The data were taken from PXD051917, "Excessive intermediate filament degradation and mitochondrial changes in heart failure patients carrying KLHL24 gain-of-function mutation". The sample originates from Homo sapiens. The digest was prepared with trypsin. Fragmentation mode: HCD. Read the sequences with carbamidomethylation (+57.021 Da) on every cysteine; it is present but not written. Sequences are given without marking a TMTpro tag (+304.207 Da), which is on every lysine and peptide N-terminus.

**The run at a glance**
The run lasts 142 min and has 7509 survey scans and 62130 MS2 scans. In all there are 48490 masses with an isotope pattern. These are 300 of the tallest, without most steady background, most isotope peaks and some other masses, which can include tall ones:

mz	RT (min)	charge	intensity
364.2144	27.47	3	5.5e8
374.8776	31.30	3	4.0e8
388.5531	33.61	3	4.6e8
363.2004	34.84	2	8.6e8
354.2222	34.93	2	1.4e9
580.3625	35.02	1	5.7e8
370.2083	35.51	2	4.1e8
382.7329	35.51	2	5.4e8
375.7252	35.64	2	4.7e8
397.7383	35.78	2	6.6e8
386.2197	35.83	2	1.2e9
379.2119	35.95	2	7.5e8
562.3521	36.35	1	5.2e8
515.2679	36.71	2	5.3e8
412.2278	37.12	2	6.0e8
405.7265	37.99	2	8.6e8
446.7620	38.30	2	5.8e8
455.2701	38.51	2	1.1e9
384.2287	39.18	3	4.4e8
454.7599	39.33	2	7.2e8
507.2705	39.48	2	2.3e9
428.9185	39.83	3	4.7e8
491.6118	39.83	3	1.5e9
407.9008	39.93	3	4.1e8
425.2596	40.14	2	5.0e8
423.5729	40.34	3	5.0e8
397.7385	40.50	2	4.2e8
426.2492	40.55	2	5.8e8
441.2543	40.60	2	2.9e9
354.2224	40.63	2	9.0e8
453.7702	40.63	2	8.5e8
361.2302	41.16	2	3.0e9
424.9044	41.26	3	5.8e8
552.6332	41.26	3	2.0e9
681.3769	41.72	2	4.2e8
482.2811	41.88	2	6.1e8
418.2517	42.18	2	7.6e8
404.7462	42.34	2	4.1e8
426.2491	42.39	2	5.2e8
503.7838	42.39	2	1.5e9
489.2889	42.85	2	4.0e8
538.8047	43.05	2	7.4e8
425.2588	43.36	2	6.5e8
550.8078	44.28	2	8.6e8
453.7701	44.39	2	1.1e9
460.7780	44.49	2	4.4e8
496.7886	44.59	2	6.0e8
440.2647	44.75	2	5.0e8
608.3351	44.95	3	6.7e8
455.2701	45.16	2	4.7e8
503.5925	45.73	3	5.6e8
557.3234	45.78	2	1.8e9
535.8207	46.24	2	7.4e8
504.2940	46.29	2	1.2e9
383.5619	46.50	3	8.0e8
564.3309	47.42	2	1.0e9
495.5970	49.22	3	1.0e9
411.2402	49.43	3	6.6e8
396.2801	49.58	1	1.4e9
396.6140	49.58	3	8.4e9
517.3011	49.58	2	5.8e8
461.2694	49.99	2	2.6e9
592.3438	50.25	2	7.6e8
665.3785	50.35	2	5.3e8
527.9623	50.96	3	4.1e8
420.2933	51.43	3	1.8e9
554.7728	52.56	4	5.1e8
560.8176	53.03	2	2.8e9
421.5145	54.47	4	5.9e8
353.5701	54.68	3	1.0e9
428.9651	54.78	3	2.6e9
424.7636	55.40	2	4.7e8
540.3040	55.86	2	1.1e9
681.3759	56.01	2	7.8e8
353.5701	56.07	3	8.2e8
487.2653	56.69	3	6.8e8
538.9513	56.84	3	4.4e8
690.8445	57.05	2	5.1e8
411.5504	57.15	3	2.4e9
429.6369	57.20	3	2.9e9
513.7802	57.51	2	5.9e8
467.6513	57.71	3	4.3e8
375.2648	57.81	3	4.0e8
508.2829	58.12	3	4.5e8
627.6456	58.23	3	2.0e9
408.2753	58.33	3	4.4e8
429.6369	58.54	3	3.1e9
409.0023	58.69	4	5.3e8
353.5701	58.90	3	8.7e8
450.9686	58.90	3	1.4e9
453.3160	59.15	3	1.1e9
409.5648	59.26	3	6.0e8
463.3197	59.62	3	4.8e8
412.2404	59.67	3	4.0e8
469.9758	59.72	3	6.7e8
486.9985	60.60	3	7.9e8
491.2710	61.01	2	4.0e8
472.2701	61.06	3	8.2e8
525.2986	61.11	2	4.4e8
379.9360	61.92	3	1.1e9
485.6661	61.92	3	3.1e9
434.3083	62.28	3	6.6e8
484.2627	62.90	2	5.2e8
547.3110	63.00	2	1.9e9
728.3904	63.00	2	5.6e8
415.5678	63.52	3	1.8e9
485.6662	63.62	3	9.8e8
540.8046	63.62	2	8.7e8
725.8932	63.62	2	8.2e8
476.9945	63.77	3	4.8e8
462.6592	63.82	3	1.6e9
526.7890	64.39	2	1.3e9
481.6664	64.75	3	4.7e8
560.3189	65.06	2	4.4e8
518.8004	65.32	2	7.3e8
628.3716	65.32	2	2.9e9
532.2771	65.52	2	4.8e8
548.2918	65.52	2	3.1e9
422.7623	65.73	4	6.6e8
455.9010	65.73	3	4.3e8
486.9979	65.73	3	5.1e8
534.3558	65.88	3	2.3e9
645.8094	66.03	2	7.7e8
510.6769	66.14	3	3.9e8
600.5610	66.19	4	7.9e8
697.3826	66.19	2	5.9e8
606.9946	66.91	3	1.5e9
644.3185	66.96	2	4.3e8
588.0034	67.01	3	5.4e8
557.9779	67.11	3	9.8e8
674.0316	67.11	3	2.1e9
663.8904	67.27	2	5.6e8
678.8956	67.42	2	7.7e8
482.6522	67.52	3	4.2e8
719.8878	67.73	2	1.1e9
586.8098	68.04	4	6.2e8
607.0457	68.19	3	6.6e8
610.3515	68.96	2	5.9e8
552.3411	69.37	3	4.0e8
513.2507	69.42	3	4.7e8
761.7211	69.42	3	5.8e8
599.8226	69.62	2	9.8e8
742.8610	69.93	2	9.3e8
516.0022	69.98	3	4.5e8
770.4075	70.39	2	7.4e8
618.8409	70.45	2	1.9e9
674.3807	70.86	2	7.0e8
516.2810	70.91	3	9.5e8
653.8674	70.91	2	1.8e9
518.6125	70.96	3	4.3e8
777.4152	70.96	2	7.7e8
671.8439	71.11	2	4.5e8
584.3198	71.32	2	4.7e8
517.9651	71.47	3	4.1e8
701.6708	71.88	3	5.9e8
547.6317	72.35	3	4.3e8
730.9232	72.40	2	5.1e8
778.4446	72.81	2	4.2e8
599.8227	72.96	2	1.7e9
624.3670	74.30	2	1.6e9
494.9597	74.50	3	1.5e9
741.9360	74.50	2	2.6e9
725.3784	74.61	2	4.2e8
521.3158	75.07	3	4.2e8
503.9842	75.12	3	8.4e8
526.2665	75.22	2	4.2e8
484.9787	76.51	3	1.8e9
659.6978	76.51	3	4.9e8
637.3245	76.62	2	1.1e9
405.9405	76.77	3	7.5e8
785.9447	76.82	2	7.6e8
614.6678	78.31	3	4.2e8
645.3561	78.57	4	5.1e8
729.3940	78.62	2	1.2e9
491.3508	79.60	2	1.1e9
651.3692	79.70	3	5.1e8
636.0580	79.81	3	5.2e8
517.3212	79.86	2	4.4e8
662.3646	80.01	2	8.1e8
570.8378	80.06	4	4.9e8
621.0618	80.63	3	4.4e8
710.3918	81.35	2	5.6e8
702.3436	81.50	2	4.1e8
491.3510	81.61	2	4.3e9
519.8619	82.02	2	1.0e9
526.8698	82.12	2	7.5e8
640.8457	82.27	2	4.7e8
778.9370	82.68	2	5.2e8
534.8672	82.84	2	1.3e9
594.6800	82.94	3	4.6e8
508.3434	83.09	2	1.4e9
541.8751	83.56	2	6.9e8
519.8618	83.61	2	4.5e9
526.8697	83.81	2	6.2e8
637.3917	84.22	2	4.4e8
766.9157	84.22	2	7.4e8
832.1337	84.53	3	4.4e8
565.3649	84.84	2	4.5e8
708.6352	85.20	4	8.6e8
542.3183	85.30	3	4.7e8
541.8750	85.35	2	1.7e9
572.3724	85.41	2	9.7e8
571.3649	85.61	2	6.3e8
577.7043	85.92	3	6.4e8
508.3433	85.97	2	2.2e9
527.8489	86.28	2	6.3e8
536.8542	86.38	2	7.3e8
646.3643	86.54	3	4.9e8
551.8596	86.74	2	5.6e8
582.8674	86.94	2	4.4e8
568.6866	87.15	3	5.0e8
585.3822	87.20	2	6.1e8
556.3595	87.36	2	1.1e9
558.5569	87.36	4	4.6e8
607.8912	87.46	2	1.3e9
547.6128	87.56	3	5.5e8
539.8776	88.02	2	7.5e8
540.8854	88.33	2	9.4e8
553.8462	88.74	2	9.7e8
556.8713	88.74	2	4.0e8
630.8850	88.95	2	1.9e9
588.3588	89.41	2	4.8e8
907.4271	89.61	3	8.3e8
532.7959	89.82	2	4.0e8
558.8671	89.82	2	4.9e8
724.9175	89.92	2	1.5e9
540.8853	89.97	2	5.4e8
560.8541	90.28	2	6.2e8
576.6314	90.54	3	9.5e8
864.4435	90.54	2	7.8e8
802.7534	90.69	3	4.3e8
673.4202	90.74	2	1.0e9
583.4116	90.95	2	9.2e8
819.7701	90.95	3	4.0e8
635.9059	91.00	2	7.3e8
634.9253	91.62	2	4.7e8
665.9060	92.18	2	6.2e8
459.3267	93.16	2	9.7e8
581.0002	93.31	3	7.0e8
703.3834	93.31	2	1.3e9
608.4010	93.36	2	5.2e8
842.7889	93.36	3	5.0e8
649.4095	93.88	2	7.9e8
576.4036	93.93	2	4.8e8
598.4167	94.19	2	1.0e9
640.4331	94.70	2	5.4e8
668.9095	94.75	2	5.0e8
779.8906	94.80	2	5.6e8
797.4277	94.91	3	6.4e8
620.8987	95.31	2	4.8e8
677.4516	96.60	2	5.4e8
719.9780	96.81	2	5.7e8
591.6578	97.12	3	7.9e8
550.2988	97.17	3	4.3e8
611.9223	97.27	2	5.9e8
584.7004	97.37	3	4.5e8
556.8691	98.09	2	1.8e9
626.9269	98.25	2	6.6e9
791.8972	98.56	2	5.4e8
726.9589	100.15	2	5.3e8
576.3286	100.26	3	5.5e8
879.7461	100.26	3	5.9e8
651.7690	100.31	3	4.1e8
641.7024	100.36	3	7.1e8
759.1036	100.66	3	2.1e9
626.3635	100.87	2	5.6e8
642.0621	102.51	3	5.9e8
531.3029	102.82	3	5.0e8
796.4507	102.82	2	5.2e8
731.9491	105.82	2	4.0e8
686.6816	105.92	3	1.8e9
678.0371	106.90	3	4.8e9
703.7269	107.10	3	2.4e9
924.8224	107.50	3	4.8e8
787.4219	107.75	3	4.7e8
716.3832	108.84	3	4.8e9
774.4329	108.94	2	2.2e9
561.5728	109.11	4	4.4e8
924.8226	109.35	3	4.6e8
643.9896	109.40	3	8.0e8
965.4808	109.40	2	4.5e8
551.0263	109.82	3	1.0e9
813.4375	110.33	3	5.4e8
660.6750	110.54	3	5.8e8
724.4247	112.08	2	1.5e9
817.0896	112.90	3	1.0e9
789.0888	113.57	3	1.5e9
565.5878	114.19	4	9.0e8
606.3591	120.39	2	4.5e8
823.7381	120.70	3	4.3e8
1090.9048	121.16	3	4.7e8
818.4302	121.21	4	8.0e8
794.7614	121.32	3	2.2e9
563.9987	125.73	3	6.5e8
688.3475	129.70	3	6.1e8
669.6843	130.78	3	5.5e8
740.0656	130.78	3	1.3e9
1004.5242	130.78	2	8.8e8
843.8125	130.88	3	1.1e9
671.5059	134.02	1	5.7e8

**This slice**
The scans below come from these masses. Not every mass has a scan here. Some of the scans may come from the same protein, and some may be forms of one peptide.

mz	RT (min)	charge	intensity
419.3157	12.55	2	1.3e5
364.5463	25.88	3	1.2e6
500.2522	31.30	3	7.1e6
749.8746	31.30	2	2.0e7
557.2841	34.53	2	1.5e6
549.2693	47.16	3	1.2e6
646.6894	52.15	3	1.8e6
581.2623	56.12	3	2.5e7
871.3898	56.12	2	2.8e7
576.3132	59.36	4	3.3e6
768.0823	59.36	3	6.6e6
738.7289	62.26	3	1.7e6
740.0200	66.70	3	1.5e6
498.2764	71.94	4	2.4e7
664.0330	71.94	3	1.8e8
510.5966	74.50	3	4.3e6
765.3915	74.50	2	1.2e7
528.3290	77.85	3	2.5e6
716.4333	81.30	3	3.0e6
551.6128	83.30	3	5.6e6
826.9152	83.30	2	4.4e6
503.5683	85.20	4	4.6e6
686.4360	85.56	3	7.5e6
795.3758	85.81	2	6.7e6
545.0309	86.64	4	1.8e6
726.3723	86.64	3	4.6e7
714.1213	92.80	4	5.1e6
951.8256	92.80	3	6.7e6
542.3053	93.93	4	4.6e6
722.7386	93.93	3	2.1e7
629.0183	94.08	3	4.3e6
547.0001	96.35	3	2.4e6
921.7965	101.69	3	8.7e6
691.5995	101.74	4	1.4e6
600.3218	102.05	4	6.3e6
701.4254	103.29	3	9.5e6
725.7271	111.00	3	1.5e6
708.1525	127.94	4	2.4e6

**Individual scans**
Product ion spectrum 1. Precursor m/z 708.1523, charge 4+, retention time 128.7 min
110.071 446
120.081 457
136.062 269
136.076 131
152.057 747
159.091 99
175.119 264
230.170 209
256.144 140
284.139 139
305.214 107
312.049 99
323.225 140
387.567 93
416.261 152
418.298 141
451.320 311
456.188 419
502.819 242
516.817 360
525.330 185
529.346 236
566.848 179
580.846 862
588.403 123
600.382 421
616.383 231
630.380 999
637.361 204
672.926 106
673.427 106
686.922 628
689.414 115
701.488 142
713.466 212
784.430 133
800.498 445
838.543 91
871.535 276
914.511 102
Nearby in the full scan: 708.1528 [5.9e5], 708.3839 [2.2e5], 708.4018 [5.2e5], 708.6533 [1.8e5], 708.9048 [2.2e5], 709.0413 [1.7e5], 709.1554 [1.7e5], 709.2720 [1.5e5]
Proposed peptide: IGLIHGHQVIPWGDMASLALLQR 0.99
From: Vacuolar protein sorting-associated protein 29 (VPS29, Q9UBQ0)
Fragment annotation:
ion	m/z
y1+	175.119
y3+	416.261
y4+	529.346
y5+	600.382
y6+	713.466
y7+	800.498
y8+	871.535
b1+	418.298
b3+	588.403
b4+	701.488
b5+	838.543
b7++	516.817
b8++	580.846
b8+++	387.567
b9++	630.380
b10++	686.922
b14++	914.511
internal PW-CO	256.144
internal PW	284.139
internal PWGD	456.188
H immonium	110.071
W immonium	159.091
intact tag	305.214

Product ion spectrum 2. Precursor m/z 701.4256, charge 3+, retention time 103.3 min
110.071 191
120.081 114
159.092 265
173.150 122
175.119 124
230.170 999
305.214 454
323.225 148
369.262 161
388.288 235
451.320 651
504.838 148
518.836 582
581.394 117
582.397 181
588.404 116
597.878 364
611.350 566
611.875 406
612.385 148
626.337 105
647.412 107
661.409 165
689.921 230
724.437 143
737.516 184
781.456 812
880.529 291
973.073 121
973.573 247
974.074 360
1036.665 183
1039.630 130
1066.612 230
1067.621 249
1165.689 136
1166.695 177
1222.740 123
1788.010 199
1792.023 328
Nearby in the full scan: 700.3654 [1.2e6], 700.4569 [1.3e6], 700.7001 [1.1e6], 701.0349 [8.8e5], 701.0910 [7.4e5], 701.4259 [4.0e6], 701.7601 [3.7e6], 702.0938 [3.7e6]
Proposed peptide: KLGEWVGLCK 0.99
From: Small ribosomal subunit protein eS12 (RPS12, P25398)
Fragment annotation:
ion	m/z
y1+	451.320
y2+	611.350
y3+	724.437
y4+	781.456
y5+	880.529
y6+	1066.612
b1+	737.516
b1++	369.262
b4+	1036.665
b4++	518.836
b5+	1222.740
b5++	611.875
b6++	661.409
b7++	689.921
W immonium	159.092
intact tag	305.214
y6+ M+1	1067.621

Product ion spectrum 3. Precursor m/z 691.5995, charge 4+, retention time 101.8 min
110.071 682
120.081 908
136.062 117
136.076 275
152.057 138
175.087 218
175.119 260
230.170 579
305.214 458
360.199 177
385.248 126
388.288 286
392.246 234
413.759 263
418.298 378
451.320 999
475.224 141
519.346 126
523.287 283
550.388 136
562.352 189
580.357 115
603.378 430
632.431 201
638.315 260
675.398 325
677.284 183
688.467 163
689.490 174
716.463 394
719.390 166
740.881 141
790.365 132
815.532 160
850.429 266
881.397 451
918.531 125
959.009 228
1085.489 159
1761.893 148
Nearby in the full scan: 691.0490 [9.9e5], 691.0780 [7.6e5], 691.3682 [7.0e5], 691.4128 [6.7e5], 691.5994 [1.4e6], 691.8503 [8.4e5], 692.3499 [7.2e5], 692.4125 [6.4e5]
Proposed peptide: SMDQDFGVVKEEISDDNAR 0.99
From: Segment polarity protein dishevelled homolog DVL-2 (DVL2, O14641)
Fragment annotation:
ion	m/z
y1+	175.119
y3+	360.199
y4+	475.224
y6+	677.284
y7+	790.365
y10++	740.881
b1+	392.246
b2+	523.287
b3+	638.315
b5+	881.397
b7+	1085.489
internal GVVK	688.467
F immonium	120.081
intact tag	305.214

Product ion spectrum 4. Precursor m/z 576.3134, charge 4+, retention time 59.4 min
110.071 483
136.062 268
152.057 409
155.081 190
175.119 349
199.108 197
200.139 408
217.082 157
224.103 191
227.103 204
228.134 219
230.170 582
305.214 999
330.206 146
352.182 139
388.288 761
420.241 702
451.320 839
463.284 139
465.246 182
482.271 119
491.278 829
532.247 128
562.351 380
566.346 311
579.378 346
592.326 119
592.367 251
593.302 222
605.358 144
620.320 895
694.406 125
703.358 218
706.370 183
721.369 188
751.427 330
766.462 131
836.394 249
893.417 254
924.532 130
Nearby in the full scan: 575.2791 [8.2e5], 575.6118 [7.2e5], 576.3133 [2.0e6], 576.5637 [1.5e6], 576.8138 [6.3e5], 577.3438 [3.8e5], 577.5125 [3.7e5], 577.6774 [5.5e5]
Proposed peptide: DAETDGPEKGDQK 0.99
From: Pumilio homolog 2 (PUM2, Q8TB72)
Fragment annotation:
ion	m/z
y1+	451.320
y2+	579.378
y3+	694.406
y4+	751.427
y5++	592.367
b1+	420.241
b2+	491.278
b3+	620.320
b4+	721.369
b5+	836.394
b6+	893.417
y2-NH3+	562.351
b4-H2O+	703.358
a2+	463.284
a3+	592.326
internal GP	155.081
internal PE-CO	199.108
internal TD	217.082
internal PE	227.103
internal KGD	605.358
intact tag	305.214

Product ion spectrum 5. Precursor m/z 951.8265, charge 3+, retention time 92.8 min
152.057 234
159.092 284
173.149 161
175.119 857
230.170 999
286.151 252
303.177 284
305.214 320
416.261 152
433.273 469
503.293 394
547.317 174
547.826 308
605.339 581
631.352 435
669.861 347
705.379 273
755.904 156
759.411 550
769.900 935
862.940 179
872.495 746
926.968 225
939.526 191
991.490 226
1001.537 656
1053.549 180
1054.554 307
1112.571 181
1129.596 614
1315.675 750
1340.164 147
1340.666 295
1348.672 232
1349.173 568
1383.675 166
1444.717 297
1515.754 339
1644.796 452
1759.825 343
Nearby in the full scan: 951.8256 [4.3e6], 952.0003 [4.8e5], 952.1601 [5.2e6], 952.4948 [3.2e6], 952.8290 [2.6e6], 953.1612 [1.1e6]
Proposed peptide: QNKDDEAEWQELQQSIQR 0.99
From: Translocation protein SEC63 homolog (SEC63, Q9UGP8)
Fragment annotation:
ion	m/z
y1+	175.119
y2+	303.177
y3+	416.261
y4+	503.293
y5+	631.352
y6+	759.411
y7+	872.495
y8+	1001.537
y9+	1129.596
y10+	1315.675
y11+	1444.717
y12+	1515.754
y13+	1644.796
y14+	1759.825
b1+	433.273
b2+	547.317
b4++	547.826
b5++	605.339
b6++	669.861
b7++	705.379
b8++	769.900
b9++	862.940
b10++	926.968
b11++	991.490
y2-NH3+	286.151
y9-NH3+	1112.571
W immonium	159.092
intact tag	305.214

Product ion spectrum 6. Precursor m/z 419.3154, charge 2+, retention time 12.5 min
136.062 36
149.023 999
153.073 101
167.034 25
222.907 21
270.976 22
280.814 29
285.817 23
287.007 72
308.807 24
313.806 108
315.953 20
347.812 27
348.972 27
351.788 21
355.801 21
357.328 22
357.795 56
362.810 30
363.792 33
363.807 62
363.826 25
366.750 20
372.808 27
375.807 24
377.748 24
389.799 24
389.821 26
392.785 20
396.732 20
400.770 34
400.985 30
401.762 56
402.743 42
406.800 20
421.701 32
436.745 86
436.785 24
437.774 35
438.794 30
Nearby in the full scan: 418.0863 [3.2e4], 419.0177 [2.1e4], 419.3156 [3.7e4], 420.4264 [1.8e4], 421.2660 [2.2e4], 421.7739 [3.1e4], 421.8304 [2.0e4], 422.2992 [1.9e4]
Proposed peptide: unknown

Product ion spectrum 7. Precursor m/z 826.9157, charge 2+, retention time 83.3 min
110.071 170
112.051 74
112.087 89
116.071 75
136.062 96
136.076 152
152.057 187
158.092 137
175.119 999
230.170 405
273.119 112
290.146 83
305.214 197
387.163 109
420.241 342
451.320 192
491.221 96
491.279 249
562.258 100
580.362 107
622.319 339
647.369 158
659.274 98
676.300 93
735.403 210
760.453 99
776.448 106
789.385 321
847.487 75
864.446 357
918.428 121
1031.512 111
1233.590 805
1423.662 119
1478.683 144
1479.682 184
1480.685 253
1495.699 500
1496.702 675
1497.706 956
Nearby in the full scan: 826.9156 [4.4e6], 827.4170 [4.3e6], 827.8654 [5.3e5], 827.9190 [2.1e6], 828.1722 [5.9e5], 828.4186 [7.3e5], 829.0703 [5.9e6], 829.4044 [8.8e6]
Proposed peptide: DAMLELNASNDR 0.99
From: Replication factor C subunit 2 (RFC2, P35250)
Fragment annotation:
ion	m/z
y1+	175.119
y2+	290.146
y4+	491.221
y5+	562.258
y6+	676.300
y7+	789.385
y8+	918.428
y9+	1031.512
y11+	1233.590
b1+	420.241
b2+	491.279
b3+	622.319
b4+	735.403
b5+	864.446
y1-NH3+	158.092
y2-NH3+	273.119
y3-NH3+	387.163
y6-NH3+	659.274
R-NH3 immonium	112.087
intact tag	305.214

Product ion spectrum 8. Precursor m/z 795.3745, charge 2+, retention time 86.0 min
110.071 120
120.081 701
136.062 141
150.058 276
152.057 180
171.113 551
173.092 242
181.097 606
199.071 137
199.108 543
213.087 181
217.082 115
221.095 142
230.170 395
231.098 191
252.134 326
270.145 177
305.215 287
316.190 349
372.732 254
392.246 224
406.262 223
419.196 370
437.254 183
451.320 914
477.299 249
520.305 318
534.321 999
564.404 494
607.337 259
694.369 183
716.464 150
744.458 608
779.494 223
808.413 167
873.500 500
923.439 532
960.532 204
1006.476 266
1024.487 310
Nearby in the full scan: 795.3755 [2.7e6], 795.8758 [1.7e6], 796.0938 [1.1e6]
Proposed peptide: SQSSNDTFPTAM 0.99
From: Fumarate hydratase, mitochondrial (FH, P07954)
Fragment annotation:
ion	m/z
y1+	150.058
y2+	221.095
y4+	419.196
b1+	392.246
b2+	520.305
b3+	607.337
b4+	694.369
b5+	808.413
b6+	923.439
b7+	1024.487
b7-H2O+	1006.476
internal PTA-H2O	252.134
internal PTA	270.145
F immonium	120.081
intact tag	305.215

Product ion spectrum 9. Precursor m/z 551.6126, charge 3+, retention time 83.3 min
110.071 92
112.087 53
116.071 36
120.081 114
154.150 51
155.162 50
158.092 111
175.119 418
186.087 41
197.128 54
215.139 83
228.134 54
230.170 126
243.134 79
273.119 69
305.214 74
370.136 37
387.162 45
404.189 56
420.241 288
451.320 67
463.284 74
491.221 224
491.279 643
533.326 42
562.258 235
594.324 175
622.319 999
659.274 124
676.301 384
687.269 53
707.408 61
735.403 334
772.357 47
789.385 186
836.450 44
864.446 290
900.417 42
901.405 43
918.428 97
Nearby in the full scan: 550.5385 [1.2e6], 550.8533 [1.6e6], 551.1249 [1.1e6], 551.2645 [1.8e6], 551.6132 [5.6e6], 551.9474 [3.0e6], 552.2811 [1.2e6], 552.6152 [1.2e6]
Same neutral mass as scan 7, in a different charge state and at about the same time. The peaks in common include scan 7's b4+, b5+, y1+, y4+, y5+, y6+, y7+ and y8+.
Proposed peptide: DAMLELNASNDR 0.99
From: Replication factor C subunit 2 (RFC2, P35250)
Fragment annotation:
ion	m/z
y1+	175.119
y3+	404.189
y4+	491.221
y5+	562.258
y6+	676.301
y7+	789.385
y8+	918.428
b1+	420.241
b2+	491.279
b3+	622.319
b4+	735.403
b5+	864.446
y1-NH3+	158.092
y2-NH3+	273.119
y3-NH3+	387.162
y6-NH3+	659.274
y7-NH3+	772.357
y8-H2O+	900.417
y8-NH3+	901.405
a2+	463.284
a3+	594.324
a4+	707.408
a5+	836.450
internal NA	186.087
internal LE-CO	215.139
internal LN	228.134
internal LE	243.134
R-NH3 immonium	112.087
intact tag	305.214

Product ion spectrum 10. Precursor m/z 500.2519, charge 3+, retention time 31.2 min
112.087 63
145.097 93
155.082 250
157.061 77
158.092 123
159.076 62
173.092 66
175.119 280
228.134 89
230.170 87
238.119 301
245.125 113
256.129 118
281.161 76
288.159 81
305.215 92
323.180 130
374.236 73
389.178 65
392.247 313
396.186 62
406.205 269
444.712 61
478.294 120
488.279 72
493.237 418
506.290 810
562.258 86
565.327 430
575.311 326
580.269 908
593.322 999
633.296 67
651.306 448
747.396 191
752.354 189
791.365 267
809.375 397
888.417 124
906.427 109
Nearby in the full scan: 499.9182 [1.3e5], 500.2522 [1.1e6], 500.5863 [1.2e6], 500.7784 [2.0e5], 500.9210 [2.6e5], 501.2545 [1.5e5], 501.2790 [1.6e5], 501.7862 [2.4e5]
Proposed peptide: SNSPGTASSGSSR 0.99
From: Zinc finger C2HC domain-containing protein 1A (ZC2HC1A, Q96GY0)
Fragment annotation:
ion	m/z
y1+	175.119
y4+	406.205
y5+	493.237
y6+	580.269
y7+	651.306
y8+	752.354
y9+	809.375
y10+	906.427
b1+	392.247
b2+	506.290
b3+	593.322
b5+	747.396
y1-NH3+	158.092
y2-NH3+	245.125
y4-NH3+	389.178
y5-H2O++	238.119
y6-H2O+	562.258
y7-H2O+	633.296
y9-H2O+	791.365
y9-H2O++	396.186
y10-H2O+	888.417
y10-H2O++	444.712
b2-H2O+	488.279
b3-H2O+	575.311
a2+	478.294
a3+	565.327
internal TA-CO	145.097
internal PG	155.082
internal GT	159.076
internal TA	173.092
internal PGT	256.129
R-NH3 immonium	112.087
intact tag	305.215

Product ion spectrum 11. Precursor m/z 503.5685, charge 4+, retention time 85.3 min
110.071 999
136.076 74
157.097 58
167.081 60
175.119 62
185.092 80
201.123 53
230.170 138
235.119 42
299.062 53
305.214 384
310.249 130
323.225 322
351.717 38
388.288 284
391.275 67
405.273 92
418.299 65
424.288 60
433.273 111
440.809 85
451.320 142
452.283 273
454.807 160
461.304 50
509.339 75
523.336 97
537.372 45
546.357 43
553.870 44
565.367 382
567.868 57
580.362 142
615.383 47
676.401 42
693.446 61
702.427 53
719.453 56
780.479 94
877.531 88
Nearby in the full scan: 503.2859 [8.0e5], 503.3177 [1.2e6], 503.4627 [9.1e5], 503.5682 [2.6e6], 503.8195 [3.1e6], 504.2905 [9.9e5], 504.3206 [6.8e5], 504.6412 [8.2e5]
Proposed peptide: FLHKPSIEK 0.99
From: Fucose-1-phosphate guanylyltransferase (FPGT, O14772)
Fragment annotation:
ion	m/z
y1+	451.320
y2+	580.362
y3+	693.446
y4+	780.479
y5+	877.531
b1+	452.283
b2+	565.367
b3+	702.427
b3++	351.717
b4++	567.868
a1+	424.288
a2+	537.372
internal PS-CO	157.097
internal PS-H2O	167.081
internal PS	185.092
internal SI	201.123
H immonium	110.071
intact tag	305.214

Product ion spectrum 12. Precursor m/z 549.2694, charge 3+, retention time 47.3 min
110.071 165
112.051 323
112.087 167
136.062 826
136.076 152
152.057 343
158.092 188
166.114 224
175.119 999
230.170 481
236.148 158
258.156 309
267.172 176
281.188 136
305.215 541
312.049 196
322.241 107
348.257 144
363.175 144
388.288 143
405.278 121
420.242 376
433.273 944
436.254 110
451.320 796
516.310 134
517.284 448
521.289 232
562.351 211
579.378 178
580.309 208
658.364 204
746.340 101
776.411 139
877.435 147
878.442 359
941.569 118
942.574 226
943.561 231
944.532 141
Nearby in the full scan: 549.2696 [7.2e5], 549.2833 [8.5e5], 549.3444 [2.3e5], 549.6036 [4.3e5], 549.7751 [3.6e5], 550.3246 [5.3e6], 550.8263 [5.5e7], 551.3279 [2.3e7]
Proposed peptide: MYEEQSQDRR 0.90
From: E3 ubiquitin-protein ligase CBL-B (CBLB, Q13191)
Fragment annotation:
ion	m/z
y1+	175.119
y2++	166.114
b1+	436.254
y1-NH3+	158.092
R-NH3 immonium	112.087
Y immonium	136.076
intact tag	305.215

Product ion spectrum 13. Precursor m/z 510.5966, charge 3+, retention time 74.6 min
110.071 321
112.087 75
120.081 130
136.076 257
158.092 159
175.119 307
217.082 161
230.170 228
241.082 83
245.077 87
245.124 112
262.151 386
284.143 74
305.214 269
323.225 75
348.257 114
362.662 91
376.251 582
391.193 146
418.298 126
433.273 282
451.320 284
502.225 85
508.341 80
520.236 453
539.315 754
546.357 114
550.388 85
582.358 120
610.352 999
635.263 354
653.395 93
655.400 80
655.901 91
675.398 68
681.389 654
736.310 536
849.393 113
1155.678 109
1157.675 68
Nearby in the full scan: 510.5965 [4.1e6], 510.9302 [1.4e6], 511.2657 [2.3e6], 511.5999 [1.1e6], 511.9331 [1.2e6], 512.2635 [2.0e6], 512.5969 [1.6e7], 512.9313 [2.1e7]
Proposed peptide: AYAALTDEESR 0.99
From: Translocation protein SEC63 homolog (SEC63, Q9UGP8)
Fragment annotation:
ion	m/z
y1+	175.119
y2+	262.151
y3+	391.193
y4+	520.236
y5+	635.263
y6+	736.310
y7+	849.393
b1+	376.251
b2+	539.315
b3+	610.352
b4+	681.389
y1-NH3+	158.092
y2-NH3+	245.124
y4-H2O+	502.225
a1+	348.257
a3+	582.358
a4+	653.395
internal TD	217.082
internal DE	245.077
R-NH3 immonium	112.087
Y immonium	136.076
intact tag	305.214

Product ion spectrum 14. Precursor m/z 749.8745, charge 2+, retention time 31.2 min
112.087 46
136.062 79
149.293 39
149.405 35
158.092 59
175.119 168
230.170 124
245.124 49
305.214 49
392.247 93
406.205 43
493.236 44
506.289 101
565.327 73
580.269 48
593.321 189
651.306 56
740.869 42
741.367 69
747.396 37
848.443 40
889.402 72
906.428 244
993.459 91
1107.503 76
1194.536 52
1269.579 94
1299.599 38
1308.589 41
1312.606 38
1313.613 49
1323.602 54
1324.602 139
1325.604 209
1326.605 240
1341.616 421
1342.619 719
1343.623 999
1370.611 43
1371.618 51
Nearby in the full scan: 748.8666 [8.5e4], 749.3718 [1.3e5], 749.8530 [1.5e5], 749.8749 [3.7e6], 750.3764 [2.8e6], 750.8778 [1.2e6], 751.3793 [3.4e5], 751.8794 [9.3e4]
Same neutral mass as scan 10, at another charge and at about the same time. The peaks in common include that scan's b3+, b5+, y1+, y4+, y5+, y6+, y7+ and y10+.
Proposed peptide: SNSPGTASSGSSR 0.99
From: Zinc finger C2HC domain-containing protein 1A (ZC2HC1A, Q96GY0)
Fragment annotation:
ion	m/z
y1+	175.119
y4+	406.205
y5+	493.236
y6+	580.269
y7+	651.306
y10+	906.428
y11+	993.459
y12+	1107.503
b1+	392.247
b2+	506.289
b3+	593.321
b5+	747.396
b6+	848.443
y1-NH3+	158.092
y2-NH3+	245.124
y10-NH3+	889.402
a3+	565.327
p-H2O++	740.869
p-NH3++	741.367
R-NH3 immonium	112.087
intact tag	305.214

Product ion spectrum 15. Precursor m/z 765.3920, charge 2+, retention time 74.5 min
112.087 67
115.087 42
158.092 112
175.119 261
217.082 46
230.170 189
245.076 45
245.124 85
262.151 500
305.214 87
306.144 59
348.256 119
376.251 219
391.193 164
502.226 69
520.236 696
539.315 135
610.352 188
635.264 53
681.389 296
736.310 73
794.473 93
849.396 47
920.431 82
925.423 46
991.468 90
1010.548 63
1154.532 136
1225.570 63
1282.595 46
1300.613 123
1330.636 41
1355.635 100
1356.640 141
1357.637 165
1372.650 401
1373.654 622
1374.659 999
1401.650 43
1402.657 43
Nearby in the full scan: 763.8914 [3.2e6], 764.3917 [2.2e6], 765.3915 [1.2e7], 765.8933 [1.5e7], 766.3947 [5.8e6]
Same neutral mass as scan 13, in a different charge state and at about the same time. Shared peaks include that scan's b4+, y1+, y2+, y3+, y4+, y5+, y6+ and y7+.
Proposed peptide: AYAALTDEESR 0.99
From: Translocation protein SEC63 homolog (SEC63, Q9UGP8)
Fragment annotation:
ion	m/z
y1+	175.119
y2+	262.151
y3+	391.193
y4+	520.236
y5+	635.264
y6+	736.310
y7+	849.396
y8+	920.431
y9+	991.468
y10+	1154.532
b1+	376.251
b2+	539.315
b3+	610.352
b4+	681.389
b5+	794.473
b7+	1010.548
y1-NH3+	158.092
y2-NH3+	245.124
y4-H2O+	502.226
a1+	348.256
internal TD	217.082
internal DE	245.076
internal YAA	306.144
R-NH3 immonium	112.087
intact tag	305.214

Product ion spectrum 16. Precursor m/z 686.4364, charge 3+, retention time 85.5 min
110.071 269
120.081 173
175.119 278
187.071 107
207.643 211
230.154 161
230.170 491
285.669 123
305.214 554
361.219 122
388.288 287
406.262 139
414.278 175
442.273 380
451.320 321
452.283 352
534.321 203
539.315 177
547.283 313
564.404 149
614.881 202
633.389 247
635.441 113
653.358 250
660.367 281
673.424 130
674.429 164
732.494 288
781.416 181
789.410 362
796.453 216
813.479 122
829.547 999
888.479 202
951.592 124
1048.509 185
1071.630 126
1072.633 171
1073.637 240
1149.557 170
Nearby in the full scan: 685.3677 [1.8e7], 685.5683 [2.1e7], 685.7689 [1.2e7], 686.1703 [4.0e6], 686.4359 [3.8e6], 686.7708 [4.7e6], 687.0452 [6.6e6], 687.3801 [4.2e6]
Proposed peptide: TQVYKPPALK 0.99
From: Zinc finger C2HC domain-containing protein 1A (ZC2HC1A, Q96GY0)
Fragment annotation:
ion	m/z
y1+	451.320
y2+	564.404
y3+	635.441
y4+	732.494
y5+	829.547
b1+	406.262
b2+	534.321
b3+	633.389
b4+	796.453
b5++	614.881
intact tag	305.214
Probably co-isolated: FSNQETCVEIGESVR/3 at m/z 687.01, with y1+ 175.119, y3+ 361.219, b2+ 539.315, y5+ 547.283, b3+ 653.358, y6+ 660.367, b4+ 781.416, y7+ 789.410, y8+ 888.479, y9+ 1048.509, y10+ 1149.557

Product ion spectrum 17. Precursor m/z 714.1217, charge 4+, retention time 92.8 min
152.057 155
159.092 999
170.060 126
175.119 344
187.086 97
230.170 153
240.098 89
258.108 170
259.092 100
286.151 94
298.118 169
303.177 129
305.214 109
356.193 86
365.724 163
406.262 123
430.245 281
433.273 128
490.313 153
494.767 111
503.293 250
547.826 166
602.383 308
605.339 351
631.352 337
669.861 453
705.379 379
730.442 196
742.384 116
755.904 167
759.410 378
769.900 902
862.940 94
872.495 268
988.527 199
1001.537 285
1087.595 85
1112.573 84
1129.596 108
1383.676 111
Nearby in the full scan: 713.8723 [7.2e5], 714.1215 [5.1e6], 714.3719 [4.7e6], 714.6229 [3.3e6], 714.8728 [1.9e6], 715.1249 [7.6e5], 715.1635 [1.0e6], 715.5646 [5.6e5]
The same neutral mass as scan 5, in a different charge state and at about the same time. Recurring here: scan 5's y1+, y2+, y4+, y5+, y6+, y7+, y8+ and y9+.
Proposed peptide: QNKDDEAEWQELQQSIQR 0.99
From: Translocation protein SEC63 homolog (SEC63, Q9UGP8)
Fragment annotation:
ion	m/z
y1+	175.119
y2+	303.177
y4+	503.293
y5+	631.352
y6+	759.410
y7+	872.495
y8+	1001.537
y9+	1129.596
b1+	433.273
b3++	490.313
b4++	547.826
b5++	605.339
b6++	669.861
b7++	705.379
b8++	769.900
b9++	862.940
y2-NH3+	286.151
y6-NH3+	742.384
y9-NH3+	1112.573
internal QE-H2O	240.098
internal QE	258.108
W immonium	159.092
intact tag	305.214

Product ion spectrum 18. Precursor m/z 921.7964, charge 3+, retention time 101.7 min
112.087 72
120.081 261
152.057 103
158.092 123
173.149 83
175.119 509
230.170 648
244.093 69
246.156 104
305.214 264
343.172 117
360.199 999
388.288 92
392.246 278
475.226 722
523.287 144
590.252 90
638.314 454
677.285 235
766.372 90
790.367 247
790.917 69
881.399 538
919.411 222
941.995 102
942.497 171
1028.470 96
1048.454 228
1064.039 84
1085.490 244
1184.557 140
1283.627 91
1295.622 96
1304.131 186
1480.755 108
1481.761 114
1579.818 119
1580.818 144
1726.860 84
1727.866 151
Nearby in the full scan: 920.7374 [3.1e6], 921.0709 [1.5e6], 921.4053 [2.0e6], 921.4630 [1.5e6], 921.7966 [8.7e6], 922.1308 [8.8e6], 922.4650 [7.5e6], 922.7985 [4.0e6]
The same neutral mass as scan 3, in a different charge state and at about the same time. The peaks in common include scan 3's b3+, b5+, b7+, y1+, y3+, y4+, y6+ and y7+.
Proposed peptide: SMDQDFGVVKEEISDDNAR 0.99
From: Segment polarity protein dishevelled homolog DVL-2 (DVL2, O14641)
Fragment annotation:
ion	m/z
y1+	175.119
y2+	246.156
y3+	360.199
y4+	475.226
y5+	590.252
y6+	677.285
y7+	790.367
y8+	919.411
y9+	1048.454
y10+	1480.755
y11+	1579.818
y14++	941.995
b1+	392.246
b2+	523.287
b3+	638.314
b4+	766.372
b5+	881.399
b6+	1028.470
b7+	1085.490
b8+	1184.557
b9+	1283.627
y1-NH3+	158.092
y3-NH3+	343.172
internal DQ	244.093
R-NH3 immonium	112.087
F immonium	120.081
intact tag	305.214
y14++ M+1	942.497
y10+ M+1	1481.761
y11+ M+1	1580.818

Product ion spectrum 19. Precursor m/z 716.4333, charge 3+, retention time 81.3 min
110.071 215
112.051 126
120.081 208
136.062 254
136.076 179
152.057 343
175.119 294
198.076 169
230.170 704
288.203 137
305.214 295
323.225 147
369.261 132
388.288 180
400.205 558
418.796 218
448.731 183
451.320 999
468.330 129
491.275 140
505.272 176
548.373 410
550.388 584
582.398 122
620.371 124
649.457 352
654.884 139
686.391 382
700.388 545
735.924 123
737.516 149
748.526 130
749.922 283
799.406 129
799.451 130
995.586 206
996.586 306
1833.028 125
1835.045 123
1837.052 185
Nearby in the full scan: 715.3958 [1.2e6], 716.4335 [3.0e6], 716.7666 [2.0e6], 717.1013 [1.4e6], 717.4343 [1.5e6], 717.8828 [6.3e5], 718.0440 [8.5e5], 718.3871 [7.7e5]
Proposed peptide: KVVGCSCVVVK 0.99
From: Small ribosomal subunit protein eS12 (RPS12, P25398)
Fragment annotation:
ion	m/z
y1+	451.320
y2+	550.388
y3+	649.457
y4+	748.526
y6+	995.586
b1+	737.516
b1++	369.261
b2++	418.796
b3++	468.330
b6++	620.371
b7++	700.388
b8++	749.922
b9++	799.451
intact tag	305.214

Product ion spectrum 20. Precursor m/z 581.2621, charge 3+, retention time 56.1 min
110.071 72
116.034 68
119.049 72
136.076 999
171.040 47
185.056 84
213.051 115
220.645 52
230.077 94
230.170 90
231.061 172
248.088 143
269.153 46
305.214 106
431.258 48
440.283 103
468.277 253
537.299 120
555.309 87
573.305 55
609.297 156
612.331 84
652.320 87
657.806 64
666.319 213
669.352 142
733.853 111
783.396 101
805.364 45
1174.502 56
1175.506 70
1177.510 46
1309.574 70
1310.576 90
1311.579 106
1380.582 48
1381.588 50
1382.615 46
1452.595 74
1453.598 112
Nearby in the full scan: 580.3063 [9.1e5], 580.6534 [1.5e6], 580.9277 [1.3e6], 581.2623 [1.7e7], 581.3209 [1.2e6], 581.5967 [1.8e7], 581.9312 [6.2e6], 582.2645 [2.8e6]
Proposed peptide: YSGGNYRDNYDN 0.99
From: RNA-binding protein 3 (RBM3, P98179)
Fragment annotation:
ion	m/z
y2+	248.088
b1+	468.277
b2+	555.309
b3+	612.331
b4+	669.352
b5+	783.396
b8++	609.297
b9++	666.319
b11++	805.364
y1-NH3+	116.034
y2-H2O+	230.077
y2-NH3+	231.061
b2-H2O+	537.299
b9-NH3++	657.806
a1+	440.283
Y immonium	136.076
intact tag	305.214

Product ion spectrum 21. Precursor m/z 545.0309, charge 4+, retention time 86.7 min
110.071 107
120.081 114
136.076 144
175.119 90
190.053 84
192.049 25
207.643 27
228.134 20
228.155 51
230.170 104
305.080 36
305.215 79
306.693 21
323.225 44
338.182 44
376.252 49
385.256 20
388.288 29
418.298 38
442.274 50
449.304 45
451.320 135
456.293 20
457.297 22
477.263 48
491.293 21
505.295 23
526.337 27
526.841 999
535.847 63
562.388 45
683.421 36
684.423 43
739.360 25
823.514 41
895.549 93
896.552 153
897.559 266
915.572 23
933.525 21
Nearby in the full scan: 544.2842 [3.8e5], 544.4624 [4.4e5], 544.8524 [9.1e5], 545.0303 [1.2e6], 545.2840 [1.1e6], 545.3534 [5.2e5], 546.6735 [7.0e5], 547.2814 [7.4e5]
Proposed peptide: GDFDENLNYPEQK 0.90
From: Vacuolar protein sorting-associated protein 29 (VPS29, Q9UBQ0)
Fragment annotation:
ion	m/z
y1+	451.320
b2+	477.263
b4+	739.360
F immonium	120.081
Y immonium	136.076
intact tag	305.215

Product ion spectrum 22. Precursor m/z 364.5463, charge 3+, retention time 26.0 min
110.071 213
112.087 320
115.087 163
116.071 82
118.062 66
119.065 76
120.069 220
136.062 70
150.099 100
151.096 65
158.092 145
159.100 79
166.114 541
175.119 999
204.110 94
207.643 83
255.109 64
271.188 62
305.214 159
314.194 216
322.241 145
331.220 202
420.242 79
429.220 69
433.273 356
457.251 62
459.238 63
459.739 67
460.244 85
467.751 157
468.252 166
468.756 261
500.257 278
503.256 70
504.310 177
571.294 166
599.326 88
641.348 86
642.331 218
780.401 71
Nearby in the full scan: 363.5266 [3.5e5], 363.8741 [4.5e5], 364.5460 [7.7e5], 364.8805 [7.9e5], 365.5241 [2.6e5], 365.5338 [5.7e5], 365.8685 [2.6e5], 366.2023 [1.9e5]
Proposed peptide: QAAADRR 0.95
From: E3 ubiquitin-protein ligase CBL-B (CBLB, Q13191)
Fragment annotation:
ion	m/z
y1+	175.119
y2+	331.220
y2++	166.114
b1+	433.273
b2+	504.310
y1-NH3+	158.092
y2-NH3+	314.194
y3-NH3+	429.220
y4-NH3+	500.257
y5-NH3+	571.294
y6-H2O+	641.348
y6-NH3+	642.331
R-NH3 immonium	112.087
intact tag	305.214

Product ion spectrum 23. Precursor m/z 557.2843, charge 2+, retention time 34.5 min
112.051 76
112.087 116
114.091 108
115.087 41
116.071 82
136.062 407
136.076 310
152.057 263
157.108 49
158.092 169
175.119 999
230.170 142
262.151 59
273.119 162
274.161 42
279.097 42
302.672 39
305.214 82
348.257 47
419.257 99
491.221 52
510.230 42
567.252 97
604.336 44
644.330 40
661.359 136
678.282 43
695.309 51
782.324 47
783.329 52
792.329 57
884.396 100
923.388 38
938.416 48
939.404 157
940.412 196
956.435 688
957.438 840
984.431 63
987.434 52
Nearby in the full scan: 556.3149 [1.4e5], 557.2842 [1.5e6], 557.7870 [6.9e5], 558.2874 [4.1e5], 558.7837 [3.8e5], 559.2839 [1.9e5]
Proposed peptide: NQGGYDR 0.99
From: RNA-binding protein 3 (RBM3, P98179)
Fragment annotation:
ion	m/z
y1+	175.119
y4+	510.230
y5+	567.252
y6+	695.309
b1+	419.257
b3+	604.336
b4+	661.359
y1-H2O+	157.108
y1-NH3+	158.092
y2-NH3+	273.119
y6-NH3+	678.282
b4-NH3+	644.330
R-NH3 immonium	112.087
Y immonium	136.076
intact tag	305.214

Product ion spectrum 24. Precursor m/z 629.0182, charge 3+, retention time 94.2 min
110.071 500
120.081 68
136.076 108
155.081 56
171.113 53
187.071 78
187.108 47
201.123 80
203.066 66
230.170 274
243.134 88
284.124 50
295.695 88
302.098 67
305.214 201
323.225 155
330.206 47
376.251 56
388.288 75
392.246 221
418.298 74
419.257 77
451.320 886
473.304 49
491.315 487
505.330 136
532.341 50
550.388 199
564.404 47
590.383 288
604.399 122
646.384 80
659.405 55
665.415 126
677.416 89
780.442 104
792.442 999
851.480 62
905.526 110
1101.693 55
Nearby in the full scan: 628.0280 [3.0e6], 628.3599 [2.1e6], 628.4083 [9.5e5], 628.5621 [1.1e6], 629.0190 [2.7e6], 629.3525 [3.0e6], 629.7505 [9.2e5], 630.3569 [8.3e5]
Proposed peptide: SVVSDLEADDVK 0.99
From: DNA topoisomerase 2-alpha (TOP2A, P11388)
Fragment annotation:
ion	m/z
y1+	451.320
y2+	550.388
y3+	665.415
y4+	780.442
y5+	851.480
b1+	392.246
b2+	491.315
b3+	590.383
b4+	677.416
b5+	792.442
b6+	905.526
b2-H2O+	473.304
b4-H2O+	659.405
internal AD	187.071
internal VS	187.108
internal SD	203.066
internal LE	243.134
internal ADD	302.098
intact tag	305.214

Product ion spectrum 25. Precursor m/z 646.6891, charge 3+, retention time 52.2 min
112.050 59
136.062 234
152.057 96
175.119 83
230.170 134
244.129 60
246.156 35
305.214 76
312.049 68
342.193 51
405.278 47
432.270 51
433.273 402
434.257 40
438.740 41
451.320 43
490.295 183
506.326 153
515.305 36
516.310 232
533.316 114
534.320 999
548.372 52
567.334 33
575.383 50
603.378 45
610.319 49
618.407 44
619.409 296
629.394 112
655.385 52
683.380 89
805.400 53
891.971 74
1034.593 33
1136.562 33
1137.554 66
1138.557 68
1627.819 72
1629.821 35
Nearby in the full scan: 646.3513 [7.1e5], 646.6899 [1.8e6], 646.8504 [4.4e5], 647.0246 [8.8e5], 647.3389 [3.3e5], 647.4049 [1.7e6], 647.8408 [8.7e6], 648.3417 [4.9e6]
Proposed peptide: EQQDVGSPDKAR 0.90
From: Serine/threonine-protein kinase WNK2 (WNK2, Q9Y3S1)
Fragment annotation:
ion	m/z
y1+	175.119
y2+	246.156
y7+	1034.593
y8++	567.334
b1+	434.257
b4+	805.400
a2+	534.320
internal VGS	244.129
intact tag	305.214

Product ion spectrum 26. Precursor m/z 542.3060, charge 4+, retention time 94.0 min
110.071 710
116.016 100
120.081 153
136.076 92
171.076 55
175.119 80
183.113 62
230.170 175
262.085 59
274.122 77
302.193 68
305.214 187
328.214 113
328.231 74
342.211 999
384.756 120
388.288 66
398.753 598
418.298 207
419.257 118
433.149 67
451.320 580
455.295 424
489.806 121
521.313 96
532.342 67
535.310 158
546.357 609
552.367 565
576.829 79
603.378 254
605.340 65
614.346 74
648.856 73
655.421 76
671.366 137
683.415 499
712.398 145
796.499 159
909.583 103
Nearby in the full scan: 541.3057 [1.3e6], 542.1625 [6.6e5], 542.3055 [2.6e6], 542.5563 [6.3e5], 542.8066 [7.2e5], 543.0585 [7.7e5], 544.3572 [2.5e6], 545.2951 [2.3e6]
Proposed peptide: IQHILCTGNLCTK 0.99
From: Vacuolar protein sorting-associated protein 29 (VPS29, Q9UBQ0)
Fragment annotation:
ion	m/z
y1+	451.320
y2+	552.367
y3+	712.398
b1+	418.298
b2+	546.357
b3+	683.415
b3++	342.211
b4+	796.499
b4++	398.753
b5+	909.583
b5++	455.295
b6++	535.310
b8++	614.346
b9++	671.366
b7-H2O++	576.829
b8-H2O++	605.340
a3+	655.421
internal CT	262.085
internal LC	274.122
internal CTGN	433.149
H immonium	110.071
intact tag	305.214

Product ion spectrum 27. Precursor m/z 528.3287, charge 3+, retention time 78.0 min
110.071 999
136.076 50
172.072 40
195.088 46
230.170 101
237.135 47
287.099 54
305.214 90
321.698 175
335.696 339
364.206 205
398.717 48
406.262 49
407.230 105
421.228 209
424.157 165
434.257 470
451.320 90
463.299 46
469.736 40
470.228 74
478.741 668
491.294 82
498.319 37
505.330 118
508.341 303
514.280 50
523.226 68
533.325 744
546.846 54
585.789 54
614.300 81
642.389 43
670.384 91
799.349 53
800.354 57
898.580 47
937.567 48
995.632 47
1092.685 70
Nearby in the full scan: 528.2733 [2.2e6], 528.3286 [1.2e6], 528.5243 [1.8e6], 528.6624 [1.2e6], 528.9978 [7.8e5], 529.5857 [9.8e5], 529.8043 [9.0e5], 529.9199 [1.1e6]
Proposed peptide: WPPPPKPR 0.90
From: Sentrin-specific protease 3 (SENP3, Q9H4L4)
Fragment annotation:
ion	m/z
y5+	898.580
y6+	995.632
y6++	498.319
y7+	1092.685
y7++	546.846
b1+	491.294
a1+	463.299
intact tag	305.214

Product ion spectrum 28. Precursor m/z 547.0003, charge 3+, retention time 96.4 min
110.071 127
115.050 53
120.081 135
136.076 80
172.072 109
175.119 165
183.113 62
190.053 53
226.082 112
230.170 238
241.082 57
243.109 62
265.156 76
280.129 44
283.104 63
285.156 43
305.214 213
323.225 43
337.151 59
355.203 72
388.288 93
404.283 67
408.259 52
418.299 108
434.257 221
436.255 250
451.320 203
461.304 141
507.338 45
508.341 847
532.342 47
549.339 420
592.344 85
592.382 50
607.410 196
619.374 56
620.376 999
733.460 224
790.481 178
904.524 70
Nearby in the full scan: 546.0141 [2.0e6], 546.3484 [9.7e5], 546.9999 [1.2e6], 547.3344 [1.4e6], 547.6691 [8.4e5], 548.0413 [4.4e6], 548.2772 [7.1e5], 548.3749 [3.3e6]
Proposed peptide: MLALGNQVGK 0.99
From: Polycomb protein EED (EED, O75530)
Fragment annotation:
ion	m/z
y1+	451.320
y2+	508.341
y3+	607.410
b1+	436.255
b2+	549.339
b3+	620.376
b4+	733.460
b5+	790.481
b6+	904.524
a1+	408.259
a3+	592.382
internal GN	172.072
internal NQ	243.109
internal LGN	285.156
intact tag	305.214

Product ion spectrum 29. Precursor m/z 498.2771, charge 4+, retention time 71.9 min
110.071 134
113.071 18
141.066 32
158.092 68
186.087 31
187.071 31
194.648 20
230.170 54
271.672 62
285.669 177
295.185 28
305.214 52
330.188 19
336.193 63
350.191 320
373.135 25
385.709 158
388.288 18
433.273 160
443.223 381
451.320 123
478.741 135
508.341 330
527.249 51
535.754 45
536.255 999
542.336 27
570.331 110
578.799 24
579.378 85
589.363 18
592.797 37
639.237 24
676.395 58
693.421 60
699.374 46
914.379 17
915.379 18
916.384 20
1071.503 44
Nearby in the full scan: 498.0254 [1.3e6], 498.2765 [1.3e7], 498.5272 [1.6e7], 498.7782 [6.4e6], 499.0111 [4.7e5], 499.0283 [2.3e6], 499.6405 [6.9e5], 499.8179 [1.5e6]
Proposed peptide: QHEADADLINAGK 0.99
From: Succinyl-CoA:3-ketoacid coenzyme A transferase 1, mitochondrial (OXCT1, P55809)
Fragment annotation:
ion	m/z
y1+	451.320
y2+	508.341
y3+	579.378
y4+	693.421
b1+	433.273
b2+	570.331
b2++	285.669
b3+	699.374
b3++	350.191
b4++	385.709
b5++	443.223
b6++	478.741
b7+	1071.503
b7++	536.255
b8++	592.797
y4-NH3+	676.395
b7-H2O++	527.249
a2+	542.336
internal NA-CO	158.092
internal NA	186.087
internal AD	187.071
internal ADAD	373.135
H immonium	110.071
intact tag	305.214

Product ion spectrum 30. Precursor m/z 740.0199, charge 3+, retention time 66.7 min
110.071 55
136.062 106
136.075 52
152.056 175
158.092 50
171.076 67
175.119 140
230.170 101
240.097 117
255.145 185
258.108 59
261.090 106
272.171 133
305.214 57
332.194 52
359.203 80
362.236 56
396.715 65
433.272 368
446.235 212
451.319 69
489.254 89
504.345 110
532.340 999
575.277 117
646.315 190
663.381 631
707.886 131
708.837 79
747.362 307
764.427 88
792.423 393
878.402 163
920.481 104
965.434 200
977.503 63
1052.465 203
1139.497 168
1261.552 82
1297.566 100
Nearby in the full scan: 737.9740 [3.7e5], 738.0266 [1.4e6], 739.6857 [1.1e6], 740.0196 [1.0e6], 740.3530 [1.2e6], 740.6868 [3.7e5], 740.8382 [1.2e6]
Proposed peptide: GAVMEQGTSSSMTAESSPR at M+1 0.99
From: Serine/threonine-protein kinase WNK2 (WNK2, Q9Y3S1)
Fragment annotation:
ion	m/z
y1+	175.119
y2+	272.171
y3+	359.203
y4+	446.235
y5+	575.277
y6+	646.315
y7+	747.362
y8+	878.402
y9+	965.434
y10+	1052.465
y11+	1139.497
y13+	1297.566
b1+	362.236
b2+	433.272
b3+	532.340
b4+	663.381
b5+	792.423
b6+	920.481
b7+	977.503
y1-NH3+	158.092
y2-NH3+	255.145
a3+	504.345
a5+	764.427
internal EQ-H2O	240.097
internal EQ	258.108
internal ME	261.090
intact tag	305.214

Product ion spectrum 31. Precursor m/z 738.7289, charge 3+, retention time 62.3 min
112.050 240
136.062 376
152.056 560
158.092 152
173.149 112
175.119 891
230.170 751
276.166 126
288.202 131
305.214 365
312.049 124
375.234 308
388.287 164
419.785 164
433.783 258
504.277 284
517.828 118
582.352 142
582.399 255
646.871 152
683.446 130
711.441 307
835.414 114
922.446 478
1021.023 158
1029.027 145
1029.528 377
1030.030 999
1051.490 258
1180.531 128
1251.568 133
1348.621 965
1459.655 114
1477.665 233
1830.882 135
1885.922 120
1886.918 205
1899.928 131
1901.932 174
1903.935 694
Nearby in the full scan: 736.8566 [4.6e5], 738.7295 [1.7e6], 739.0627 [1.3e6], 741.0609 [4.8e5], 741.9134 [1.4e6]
Proposed peptide: KEPAEESTTEESLR 0.99
From: Zinc finger FYVE domain-containing protein 9 (ZFYVE9, O95405)
Fragment annotation:
ion	m/z
y1+	175.119
y2+	288.202
y3+	375.234
y4+	504.277
y7+	835.414
y8+	922.446
y9+	1051.490
y10+	1180.531
y11+	1251.568
y12+	1348.621
y13+	1477.665
b2++	433.783
b4++	517.828
b5++	582.352
b6++	646.871
y1-NH3+	158.092
y13-H2O+	1459.655
intact tag	305.214

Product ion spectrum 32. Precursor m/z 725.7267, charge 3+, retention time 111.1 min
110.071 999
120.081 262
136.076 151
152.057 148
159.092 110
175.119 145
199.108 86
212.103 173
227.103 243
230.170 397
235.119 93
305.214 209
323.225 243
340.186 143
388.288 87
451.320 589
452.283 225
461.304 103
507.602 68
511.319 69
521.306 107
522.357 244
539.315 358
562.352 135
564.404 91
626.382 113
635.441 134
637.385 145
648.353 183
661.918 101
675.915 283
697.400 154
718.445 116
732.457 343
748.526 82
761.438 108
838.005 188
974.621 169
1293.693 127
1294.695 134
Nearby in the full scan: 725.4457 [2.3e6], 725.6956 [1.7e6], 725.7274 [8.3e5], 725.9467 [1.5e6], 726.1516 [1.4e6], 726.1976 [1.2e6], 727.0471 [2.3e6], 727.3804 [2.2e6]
Proposed peptide: DEVLSADYDLLGEK 0.65; else anything else 0.35
From: Polycomb protein EED (EED, O75530), if the peptide is right
Fragment annotation:
ion	m/z
y1+	451.320
y3+	637.385
b3+	648.353
b4+	761.438
y2-H2O+	562.352
y4-H2O+	732.457
Y immonium	136.076
intact tag	305.214

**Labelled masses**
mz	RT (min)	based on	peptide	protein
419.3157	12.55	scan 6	no label	-
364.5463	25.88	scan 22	QAAADRR	CBLB
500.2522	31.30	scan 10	SNSPGTASSGSSR	ZC2HC1A
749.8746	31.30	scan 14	SNSPGTASSGSSR	ZC2HC1A
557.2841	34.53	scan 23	NQGGYDR	RBM3
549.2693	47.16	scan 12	MYEEQSQDRR	CBLB
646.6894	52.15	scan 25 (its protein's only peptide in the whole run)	EQQDVGSPDKAR	WNK2 (rests on one peptide)
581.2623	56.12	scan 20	YSGGNYRDNYDN	RBM3
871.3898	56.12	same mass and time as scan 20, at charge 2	YSGGNYRDNYDN	RBM3
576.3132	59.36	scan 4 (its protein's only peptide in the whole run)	DAETDGPEKGDQK	PUM2 (rests on one peptide)
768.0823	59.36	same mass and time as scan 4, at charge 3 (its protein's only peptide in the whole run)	DAETDGPEKGDQK	PUM2 (rests on one peptide)
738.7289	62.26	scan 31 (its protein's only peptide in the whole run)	KEPAEESTTEESLR	ZFYVE9 (rests on one peptide)
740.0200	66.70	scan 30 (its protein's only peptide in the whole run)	GAVMEQGTSSSMTAESSPR at M+1	WNK2 (rests on one peptide)
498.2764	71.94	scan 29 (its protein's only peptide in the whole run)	QHEADADLINAGK	OXCT1 (rests on one peptide)
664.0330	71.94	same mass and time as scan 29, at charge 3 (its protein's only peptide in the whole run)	QHEADADLINAGK	OXCT1 (rests on one peptide)
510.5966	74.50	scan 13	AYAALTDEESR	SEC63
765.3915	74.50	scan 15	AYAALTDEESR	SEC63
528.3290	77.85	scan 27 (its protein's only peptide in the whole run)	WPPPPKPR	SENP3 (rests on one peptide)
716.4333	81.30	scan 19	KVVGCSCVVVK	RPS12
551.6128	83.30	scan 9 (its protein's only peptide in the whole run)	DAMLELNASNDR	RFC2 (rests on one peptide)
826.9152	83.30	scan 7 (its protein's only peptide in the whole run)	DAMLELNASNDR	RFC2 (rests on one peptide)
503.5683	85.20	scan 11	FLHKPSIEK	FPGT
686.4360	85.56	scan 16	TQVYKPPALK	ZC2HC1A
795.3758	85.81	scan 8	SQSSNDTFPTAM	FH
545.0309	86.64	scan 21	GDFDENLNYPEQK	VPS29
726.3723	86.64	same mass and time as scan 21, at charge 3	GDFDENLNYPEQK	VPS29
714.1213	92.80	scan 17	QNKDDEAEWQELQQSIQR	SEC63
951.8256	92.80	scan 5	QNKDDEAEWQELQQSIQR	SEC63
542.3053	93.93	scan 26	IQHILCTGNLCTK	VPS29
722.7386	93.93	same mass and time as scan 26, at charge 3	IQHILCTGNLCTK	VPS29
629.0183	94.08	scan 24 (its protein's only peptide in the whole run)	SVVSDLEADDVK	TOP2A (rests on one peptide)
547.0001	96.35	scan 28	MLALGNQVGK	EED
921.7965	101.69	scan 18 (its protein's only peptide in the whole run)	SMDQDFGVVKEEISDDNAR	DVL2 (rests on one peptide)
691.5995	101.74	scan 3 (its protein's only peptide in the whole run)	SMDQDFGVVKEEISDDNAR	DVL2 (rests on one peptide)
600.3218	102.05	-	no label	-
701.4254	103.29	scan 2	KLGEWVGLCK	RPS12
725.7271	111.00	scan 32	DEVLSADYDLLGEK (uncertain)	EED, if the peptide is right
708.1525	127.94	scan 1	IGLIHGHQVIPWGDMASLALLQR	VPS29

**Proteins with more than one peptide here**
- Scans 1, 21 and 26: 3 peptides of Vacuolar protein sorting-associated protein 29 (VPS29, Q9UBQ0). These scans cover residues 31-43, 61-73 and 82-104 of its 182 residues.
- Scans 2 and 19: 2 peptides of Small ribosomal subunit protein eS12 (RPS12, P25398). These scans cover residues 84-93 and 102-112 of its 132 residues.
- Scans 5, 13, 15 and 17: 2 peptides of Translocation protein SEC63 homolog (SEC63, Q9UGP8). These scans cover residues 148-158 and 605-622 of its 760 residues.
- Scans 10, 14 and 16: 2 peptides of Zinc finger C2HC domain-containing protein 1A (ZC2HC1A, Q96GY0). These scans cover residues 166-175 and 177-189 of its 325 residues.
- Scans 12 and 22: 2 peptides of E3 ubiquitin-protein ligase CBL-B (CBLB, Q13191). These scans cover residues 38-44 and 132-141 of its 982 residues.
- Scans 20 and 23: 2 peptides of RNA-binding protein 3 (RBM3, P98179). These scans cover residues 139-157 of its 157 residues.
- Scans 25 and 30: 2 peptides of Serine/threonine-protein kinase WNK2 (WNK2, Q9Y3S1). These scans cover residues 554-565 and 1670-1688 of its 2297 residues.